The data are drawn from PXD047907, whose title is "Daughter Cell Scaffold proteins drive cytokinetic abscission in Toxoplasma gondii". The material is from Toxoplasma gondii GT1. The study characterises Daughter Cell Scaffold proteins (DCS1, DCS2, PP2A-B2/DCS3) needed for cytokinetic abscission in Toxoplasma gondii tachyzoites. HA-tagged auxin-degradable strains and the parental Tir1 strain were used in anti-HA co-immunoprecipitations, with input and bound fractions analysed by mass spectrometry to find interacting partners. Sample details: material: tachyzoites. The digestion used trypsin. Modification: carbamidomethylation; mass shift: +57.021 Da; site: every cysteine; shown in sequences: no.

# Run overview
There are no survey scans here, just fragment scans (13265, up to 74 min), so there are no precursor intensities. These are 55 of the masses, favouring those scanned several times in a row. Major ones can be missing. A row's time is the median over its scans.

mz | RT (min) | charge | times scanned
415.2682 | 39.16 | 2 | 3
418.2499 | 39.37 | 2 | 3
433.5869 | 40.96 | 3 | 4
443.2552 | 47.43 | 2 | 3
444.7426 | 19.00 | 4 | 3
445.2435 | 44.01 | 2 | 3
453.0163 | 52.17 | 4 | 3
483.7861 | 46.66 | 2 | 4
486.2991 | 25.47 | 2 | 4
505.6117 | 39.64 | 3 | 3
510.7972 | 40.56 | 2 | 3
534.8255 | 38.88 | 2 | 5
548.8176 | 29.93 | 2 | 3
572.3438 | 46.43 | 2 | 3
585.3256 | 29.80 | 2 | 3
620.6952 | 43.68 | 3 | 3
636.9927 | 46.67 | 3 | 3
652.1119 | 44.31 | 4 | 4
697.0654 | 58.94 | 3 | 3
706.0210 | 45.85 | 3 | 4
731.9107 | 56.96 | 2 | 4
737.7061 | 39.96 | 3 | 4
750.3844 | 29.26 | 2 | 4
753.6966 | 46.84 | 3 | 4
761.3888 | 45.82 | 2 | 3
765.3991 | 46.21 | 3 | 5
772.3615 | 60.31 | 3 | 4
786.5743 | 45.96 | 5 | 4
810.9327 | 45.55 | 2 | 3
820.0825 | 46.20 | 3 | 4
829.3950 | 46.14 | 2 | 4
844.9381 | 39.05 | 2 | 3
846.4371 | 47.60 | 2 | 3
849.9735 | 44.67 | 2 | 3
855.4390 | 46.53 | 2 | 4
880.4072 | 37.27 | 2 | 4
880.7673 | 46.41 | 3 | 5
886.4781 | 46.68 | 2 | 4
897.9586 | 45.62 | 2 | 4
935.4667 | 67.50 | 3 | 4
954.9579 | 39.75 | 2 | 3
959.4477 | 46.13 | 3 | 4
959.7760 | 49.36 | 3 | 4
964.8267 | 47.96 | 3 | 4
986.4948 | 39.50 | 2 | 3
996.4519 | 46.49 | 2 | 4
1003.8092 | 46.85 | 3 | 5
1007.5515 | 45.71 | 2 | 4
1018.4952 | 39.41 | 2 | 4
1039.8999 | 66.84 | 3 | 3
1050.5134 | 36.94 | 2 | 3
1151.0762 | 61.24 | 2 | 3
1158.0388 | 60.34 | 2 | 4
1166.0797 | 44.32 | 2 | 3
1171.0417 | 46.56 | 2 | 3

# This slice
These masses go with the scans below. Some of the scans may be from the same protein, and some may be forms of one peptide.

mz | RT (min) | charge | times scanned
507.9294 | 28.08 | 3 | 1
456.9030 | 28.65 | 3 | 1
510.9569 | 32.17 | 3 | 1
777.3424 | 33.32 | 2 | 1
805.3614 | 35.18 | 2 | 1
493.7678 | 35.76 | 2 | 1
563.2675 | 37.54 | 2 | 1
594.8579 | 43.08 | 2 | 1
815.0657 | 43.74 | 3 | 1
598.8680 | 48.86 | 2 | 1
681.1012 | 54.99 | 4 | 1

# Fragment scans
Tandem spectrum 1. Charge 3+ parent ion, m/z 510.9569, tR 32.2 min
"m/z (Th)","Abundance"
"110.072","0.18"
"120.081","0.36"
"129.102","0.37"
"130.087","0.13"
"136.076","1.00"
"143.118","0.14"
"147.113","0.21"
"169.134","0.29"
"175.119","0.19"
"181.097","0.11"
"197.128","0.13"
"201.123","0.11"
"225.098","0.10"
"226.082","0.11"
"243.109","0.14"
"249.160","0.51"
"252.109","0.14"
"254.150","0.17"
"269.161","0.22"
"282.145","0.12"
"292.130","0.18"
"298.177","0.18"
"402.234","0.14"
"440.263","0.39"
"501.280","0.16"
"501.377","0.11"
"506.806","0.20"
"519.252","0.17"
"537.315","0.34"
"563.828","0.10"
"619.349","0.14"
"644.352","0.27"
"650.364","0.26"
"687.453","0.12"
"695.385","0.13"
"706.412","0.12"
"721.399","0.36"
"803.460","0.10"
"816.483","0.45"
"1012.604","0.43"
Peak annotations: y1-H2O (129.10) | y1-NH3 (130.09) | immonium Y (136.08) | y1 (147.11) | a2 (249.16) | y4 (501.38) | y9++ (506.81) | b4 (519.25) | y10++ (563.83) | y11-NH3++ (619.35) | y7 (816.48) | y9 (1012.60)
First choice: LYQNPVEADKLLK
Posterior probability: 99%
Lower-ranked matches: n/a

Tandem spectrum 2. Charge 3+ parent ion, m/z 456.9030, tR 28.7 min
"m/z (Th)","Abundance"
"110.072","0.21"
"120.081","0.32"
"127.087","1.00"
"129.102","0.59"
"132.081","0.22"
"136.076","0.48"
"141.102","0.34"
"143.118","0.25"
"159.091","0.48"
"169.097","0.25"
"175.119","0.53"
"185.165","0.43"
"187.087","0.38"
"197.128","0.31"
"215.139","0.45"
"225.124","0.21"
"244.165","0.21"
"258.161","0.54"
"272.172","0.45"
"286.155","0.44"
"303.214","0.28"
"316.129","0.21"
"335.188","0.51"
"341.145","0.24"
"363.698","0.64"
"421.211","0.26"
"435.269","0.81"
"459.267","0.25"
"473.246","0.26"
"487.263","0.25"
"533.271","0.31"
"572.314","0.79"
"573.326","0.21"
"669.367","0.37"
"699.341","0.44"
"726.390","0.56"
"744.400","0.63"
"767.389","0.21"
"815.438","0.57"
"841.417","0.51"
Peak annotations: immonium W (159.09) | y1 (175.12) | a2 (258.16) | y2 (272.17) | b2 (286.16) | y6++ (335.19) | y7++ (363.70) | y8++ (421.21) | y10-H2O++ (533.27) | y5 (572.31) | y6 (669.37) | y7 (726.39) | y8 (841.42)
First choice: VWELDGPN(deam)GKPR
Posterior probability: 95%
Lower-ranked matches: n/a

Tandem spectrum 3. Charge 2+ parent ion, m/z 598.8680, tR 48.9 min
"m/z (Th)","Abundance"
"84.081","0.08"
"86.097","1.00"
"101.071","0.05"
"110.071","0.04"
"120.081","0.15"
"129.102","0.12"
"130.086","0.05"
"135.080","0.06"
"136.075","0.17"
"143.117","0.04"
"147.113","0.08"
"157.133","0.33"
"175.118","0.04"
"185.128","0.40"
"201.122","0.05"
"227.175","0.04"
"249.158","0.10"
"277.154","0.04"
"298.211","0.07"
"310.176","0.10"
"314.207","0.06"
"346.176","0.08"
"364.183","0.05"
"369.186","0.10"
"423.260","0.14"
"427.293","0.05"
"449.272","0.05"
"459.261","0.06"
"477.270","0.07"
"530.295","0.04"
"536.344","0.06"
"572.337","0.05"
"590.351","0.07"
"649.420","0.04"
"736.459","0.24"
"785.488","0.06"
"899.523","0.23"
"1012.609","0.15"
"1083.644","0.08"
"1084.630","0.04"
Peak annotations: immonium K-NH3 (84.08) | immonium L/I (86.10) | y1-H2O (129.10) | y1-NH3 (130.09) | immonium Y (136.08) | y1 (147.11) | a2 (157.13) | b2 (185.13) | int. SL (201.12) | int. LI (227.18) | int. LY-CO (249.16) | int. LY (277.15) | b3 (298.21) | y2 (310.18) | int. SLI (314.21) | y3 (423.26) | int. SLIL (427.29) | int. LYSL (477.27) | b5-H2O (530.30) | y4 (536.34) | precursor-NH3++ (590.35) | y6 (736.46) | y7 (899.52) | y8 (1012.61) | y9 (1083.64)
First choice: IALYSLILYK
Posterior probability: 99%
Lower-ranked matches: n/a

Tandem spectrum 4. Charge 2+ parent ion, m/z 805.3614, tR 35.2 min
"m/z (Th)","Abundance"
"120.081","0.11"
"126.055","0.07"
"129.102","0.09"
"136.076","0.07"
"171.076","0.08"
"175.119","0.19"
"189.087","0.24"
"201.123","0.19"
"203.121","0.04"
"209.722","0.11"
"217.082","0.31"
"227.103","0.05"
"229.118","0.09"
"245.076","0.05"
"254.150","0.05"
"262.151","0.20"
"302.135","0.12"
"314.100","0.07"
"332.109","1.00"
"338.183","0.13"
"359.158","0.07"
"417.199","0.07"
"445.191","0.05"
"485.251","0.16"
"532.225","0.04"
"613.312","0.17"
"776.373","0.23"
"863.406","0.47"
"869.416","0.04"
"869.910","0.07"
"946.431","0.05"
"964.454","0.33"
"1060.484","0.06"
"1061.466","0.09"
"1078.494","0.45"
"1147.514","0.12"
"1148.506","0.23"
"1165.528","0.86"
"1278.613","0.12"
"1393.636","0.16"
Peak annotations: immonium F (120.08) | immonium Y (136.08) | y1 (175.12) | a2 (189.09) | int. LS (201.12) | b2 (217.08) | int. DL (229.12) | int. ED (245.08) | b3-H2O (314.10) | b3 (332.11) | y2 (338.18) | a4 (417.20) | b4 (445.19) | y3 (485.25) | b5 (532.23) | y4 (613.31) | y5 (776.37) | y6 (863.41) | y7 (964.45) | y8-H2O (1060.48) | y8-NH3 (1061.47) | y8 (1078.49) | y9-H2O (1147.51) | y9-NH3 (1148.51) | y9 (1165.53) | y10 (1278.61) | y11 (1393.64)
First choice: SEDLSNTSYQFYR
Posterior probability: 99%
Lower-ranked matches: n/a

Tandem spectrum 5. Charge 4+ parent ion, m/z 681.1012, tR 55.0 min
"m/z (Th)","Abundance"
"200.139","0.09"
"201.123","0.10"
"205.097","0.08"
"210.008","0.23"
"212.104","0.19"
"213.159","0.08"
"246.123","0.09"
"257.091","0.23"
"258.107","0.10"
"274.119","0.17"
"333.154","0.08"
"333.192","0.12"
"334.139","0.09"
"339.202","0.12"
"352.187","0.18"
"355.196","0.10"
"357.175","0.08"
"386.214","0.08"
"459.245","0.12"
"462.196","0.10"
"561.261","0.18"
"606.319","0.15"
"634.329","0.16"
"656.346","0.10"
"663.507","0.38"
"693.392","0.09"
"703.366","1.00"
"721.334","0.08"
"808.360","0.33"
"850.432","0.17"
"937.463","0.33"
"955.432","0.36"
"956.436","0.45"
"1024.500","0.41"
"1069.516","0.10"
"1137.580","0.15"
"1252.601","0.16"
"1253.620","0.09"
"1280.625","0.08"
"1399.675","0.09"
Peak annotations: int. LS (201.12) | a2 (246.12) | b2 (274.12) | int. AFD (334.14) | int. PIQ (339.20) | y5++ (352.19) | int. PEK (355.20) | y3 (459.25) | y4 (606.32) | int. PEKPIQ (693.39) | y5 (703.37) | y6 (850.43) | y7 (937.46) | y8 (1024.50) | y9 (1137.58) | y10 (1252.60) | y11 (1399.68)
First choice: WSPEKPIQLATAFDLSSFPFFHR
Posterior probability: 90%
Lower-ranked matches: n/a
Likely co-fragmented peptide: GFQEVISPNIFSCDLWK (3+, m/z 680.67): b2 (205.10) | b3 (333.15) | y2 (333.19) | b4 (462.20) | b5 (561.26) | y5 (721.33) | y6 (808.36) | y7 (955.43)

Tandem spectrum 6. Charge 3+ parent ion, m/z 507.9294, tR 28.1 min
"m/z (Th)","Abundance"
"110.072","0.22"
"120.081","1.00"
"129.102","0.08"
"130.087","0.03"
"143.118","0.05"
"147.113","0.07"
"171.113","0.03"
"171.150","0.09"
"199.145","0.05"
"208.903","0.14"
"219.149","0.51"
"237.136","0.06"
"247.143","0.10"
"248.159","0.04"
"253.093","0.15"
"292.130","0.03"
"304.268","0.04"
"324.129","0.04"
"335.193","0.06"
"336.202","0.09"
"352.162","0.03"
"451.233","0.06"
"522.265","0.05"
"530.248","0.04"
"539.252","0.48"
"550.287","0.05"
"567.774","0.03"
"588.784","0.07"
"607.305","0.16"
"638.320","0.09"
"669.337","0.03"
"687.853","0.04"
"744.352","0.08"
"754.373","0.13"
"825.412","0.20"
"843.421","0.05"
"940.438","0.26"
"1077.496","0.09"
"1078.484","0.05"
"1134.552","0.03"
Peak annotations: immonium H (110.07) | immonium F (120.08) | y1-H2O (129.10) | y1-NH3 (130.09) | y1 (147.11) | int. VV-CO (171.15) | int. VV (199.15) | a2 (219.15) | int. VH (237.14) | b2 (247.14) | y2 (248.16) | int. HD (253.09) | int. FGS (292.13) | int. HDA (324.13) | y3 (335.19) | int. VVH (336.20) | int. VHD (352.16) | int. VVHD (451.23) | y10-H2O++ (530.25) | y10++ (539.25) | y5 (550.29) | y11++ (588.78) | y6 (607.31) | y12++ (638.32) | y13++ (687.85) | y7 (754.37) | y8 (825.41) | y9 (940.44) | y10 (1077.50)
First choice: FVVVHDAFGSQSTK
Posterior probability: 99%
Lower-ranked matches: n/a

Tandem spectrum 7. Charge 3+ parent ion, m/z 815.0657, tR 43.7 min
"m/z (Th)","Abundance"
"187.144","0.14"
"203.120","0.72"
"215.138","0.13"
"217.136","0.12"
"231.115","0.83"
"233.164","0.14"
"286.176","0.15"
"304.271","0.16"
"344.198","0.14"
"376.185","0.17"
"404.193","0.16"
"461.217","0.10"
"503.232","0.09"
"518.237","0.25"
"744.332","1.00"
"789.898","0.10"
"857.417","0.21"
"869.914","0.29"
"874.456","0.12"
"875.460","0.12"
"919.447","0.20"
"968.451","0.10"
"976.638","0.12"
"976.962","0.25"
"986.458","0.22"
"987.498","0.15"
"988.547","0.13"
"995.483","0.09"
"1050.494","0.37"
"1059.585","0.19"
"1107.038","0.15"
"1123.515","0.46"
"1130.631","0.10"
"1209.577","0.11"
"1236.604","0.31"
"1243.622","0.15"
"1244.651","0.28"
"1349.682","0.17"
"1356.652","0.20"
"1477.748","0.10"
Peak annotations: a2 (203.12) | b2 (231.12) | b3 (344.20) | int. IFD (376.19) | y3 (404.19) | y4 (461.22) | y5 (518.24) | y7 (744.33) | y15++ (789.90) | y8 (857.42) | y16++ (869.91) | y17++ (919.45) | y9-H2O (968.45) | y18++ (976.96) | y9 (986.46) | y19++ (1050.49) | y20++ (1107.04) | y10 (1123.52) | y11 (1236.60) | y12 (1349.68) | y14 (1477.75)
First choice: VMIFDVCTGAIIHEIPEGGPCK
Posterior probability: 99%
Lower-ranked matches: n/a

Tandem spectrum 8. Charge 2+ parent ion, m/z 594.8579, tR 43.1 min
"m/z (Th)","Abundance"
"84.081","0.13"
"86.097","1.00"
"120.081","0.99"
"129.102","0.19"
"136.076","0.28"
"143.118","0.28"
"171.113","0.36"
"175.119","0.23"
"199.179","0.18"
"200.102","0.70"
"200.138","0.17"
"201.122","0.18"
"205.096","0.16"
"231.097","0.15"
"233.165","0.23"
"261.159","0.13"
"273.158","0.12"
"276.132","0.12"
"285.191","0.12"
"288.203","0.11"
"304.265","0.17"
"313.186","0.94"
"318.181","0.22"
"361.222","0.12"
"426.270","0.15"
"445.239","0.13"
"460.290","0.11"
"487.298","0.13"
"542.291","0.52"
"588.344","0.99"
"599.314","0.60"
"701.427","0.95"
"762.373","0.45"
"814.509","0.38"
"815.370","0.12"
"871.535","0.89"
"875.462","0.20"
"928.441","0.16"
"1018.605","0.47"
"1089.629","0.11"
Peak annotations: immonium L/I (86.10) | immonium F (120.08) | a2 (143.12) | b2 (171.11) | y1 (175.12) | int. QA (200.10) | int. FG (205.10) | int. AFG (276.13) | y2 (288.20) | int. QAL (313.19) | b3 (318.18) | y4 (487.30) | y5 (588.34) | y6 (701.43) | y7 (814.51) | y8 (871.54) | y9 (1018.61)
First choice: VAFGLITQALR
Posterior probability: 99%
Lower-ranked matches: n/a

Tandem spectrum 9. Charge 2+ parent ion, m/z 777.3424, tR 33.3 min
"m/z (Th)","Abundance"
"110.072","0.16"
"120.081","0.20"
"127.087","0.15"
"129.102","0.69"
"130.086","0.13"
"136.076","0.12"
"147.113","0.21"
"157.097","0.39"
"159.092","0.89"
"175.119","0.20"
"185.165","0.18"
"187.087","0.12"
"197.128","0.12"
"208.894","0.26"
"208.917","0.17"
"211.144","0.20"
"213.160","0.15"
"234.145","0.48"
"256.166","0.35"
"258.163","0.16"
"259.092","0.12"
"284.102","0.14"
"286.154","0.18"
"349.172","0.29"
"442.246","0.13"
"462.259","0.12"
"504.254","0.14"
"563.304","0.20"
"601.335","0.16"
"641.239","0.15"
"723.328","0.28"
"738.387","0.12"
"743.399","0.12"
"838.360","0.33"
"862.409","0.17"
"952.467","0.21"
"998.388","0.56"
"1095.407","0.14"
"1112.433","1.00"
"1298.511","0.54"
Peak annotations: a2 (129.10) | y1-NH3 (130.09) | y1 (147.11) | b2 (157.10) | immonium W (159.09) | y2 (234.15) | b3 (256.17) | int. VW (286.15) | y3 (349.17) | b4 (442.25) | y4 (462.26) | y5 (563.30) | y6 (723.33) | y7 (838.36) | y8 (998.39) | y9-NH3 (1095.41) | y9 (1112.43) | y10 (1298.51)
First choice: GVVWNCDCTLDSK
Posterior probability: 99%
Lower-ranked matches: n/a

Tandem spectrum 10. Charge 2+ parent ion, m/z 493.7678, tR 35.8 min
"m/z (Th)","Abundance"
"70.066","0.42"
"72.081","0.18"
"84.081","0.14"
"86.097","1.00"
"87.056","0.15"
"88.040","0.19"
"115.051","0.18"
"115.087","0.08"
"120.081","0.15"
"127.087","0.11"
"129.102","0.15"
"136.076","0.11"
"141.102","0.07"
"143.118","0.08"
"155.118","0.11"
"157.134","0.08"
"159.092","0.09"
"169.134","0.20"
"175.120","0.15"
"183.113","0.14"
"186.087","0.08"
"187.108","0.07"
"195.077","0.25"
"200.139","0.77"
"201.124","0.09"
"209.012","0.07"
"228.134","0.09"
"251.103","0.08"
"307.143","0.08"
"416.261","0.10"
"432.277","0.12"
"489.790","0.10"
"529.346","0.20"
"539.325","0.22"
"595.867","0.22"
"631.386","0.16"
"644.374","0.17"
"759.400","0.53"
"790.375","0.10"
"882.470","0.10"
Peak annotations: immonium L/I (86.10) | a1 (87.06) | immonium D (88.04) | y1 (175.12) | a2 (200.14) | b2 (228.13) | y3 (416.26) | y4 (529.35) | y5 (644.37) | y6 (759.40)
First choice: NIDDLLQR
Posterior probability: 99%
Lower-ranked matches: n/a

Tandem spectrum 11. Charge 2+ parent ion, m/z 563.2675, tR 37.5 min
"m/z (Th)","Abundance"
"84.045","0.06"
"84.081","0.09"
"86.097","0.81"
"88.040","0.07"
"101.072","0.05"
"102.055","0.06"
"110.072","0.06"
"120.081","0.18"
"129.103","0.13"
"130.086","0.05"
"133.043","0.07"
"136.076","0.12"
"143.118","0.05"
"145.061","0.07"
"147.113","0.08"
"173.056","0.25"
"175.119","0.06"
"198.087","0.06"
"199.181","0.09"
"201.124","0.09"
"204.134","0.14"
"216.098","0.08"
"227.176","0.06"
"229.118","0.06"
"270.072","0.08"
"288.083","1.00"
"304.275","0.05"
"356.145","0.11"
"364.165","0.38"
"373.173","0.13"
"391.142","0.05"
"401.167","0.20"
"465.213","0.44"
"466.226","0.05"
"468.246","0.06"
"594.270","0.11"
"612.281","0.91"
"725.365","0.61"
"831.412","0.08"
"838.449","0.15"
Peak annotations: immonium K-NH3 (84.08) | immonium L/I (86.10) | a1 (88.04) | immonium F (120.08) | y1-H2O (129.10) | y1-NH3 (130.09) | immonium C(cam) (133.04) | a2 (145.06) | y1 (147.11) | b2 (173.06) | int. LL-CO (199.18) | int. DL-CO (201.12) | y2 (204.13) | int. LL (227.18) | int. DL (229.12) | b3-H2O (270.07) | b3 (288.08) | y3 (364.17) | a4 (373.17) | b4 (401.17) | y4 (465.21) | y5-H2O (594.27) | y5 (612.28) | y6 (725.37) | y7 (838.45)
First choice: DGDLLFTCGK
Posterior probability: 99%
Lower-ranked matches: n/a

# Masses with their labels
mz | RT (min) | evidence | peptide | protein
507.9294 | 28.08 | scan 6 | FVVVHDAFGSQSTK | Eukaryotic translation initiation factor 3 subunit I (A0A125YIM0)
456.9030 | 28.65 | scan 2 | VWELDGPN(deam)GKPR | Eukaryotic translation initiation factor 3 subunit I (A0A125YIM0)
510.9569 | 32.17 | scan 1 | LYQNPVEADKLLK | SNARE protein (S7UQR6)
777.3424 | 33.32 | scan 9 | GVVWNCDCTLDSK | Eukaryotic translation initiation factor 3 subunit I (A0A125YIM0)
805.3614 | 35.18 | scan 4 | SEDLSNTSYQFYR | SNARE protein (S7UQR6)
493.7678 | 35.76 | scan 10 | NIDDLLQR | SNARE protein (S7UQR6)
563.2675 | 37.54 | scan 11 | DGDLLFTCGK | Eukaryotic translation initiation factor 3 subunit I (A0A125YIM0)
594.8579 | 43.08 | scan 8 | VAFGLITQALR | SNARE protein (S7UQR6)
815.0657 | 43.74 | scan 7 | VMIFDVCTGAIIHEIPEGGPCK | Eukaryotic translation initiation factor 3 subunit I (A0A125YIM0)
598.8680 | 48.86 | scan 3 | IALYSLILYK | SNARE protein (S7UQR6)
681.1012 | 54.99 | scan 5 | WSPEKPIQLATAFDLSSFPFFHR | SNARE protein (S7UQR6)

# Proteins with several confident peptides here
- Scans 1, 3, 4, 5, 8 and 10: 6 peptides of SNARE protein (TGGT1_215420, S7UQR6). These scans cover residues 28-60, 118-128, 161-173, 188-195 and 206-218 of its 230 residues.
- Scans 2, 6, 7, 9 and 11: 5 peptides of Eukaryotic translation initiation factor 3 subunit I (TGGT1_289830, A0A125YIM0). These scans cover residues 21-30, 53-65, 76-97, 111-124 and 128-139 of its 335 residues.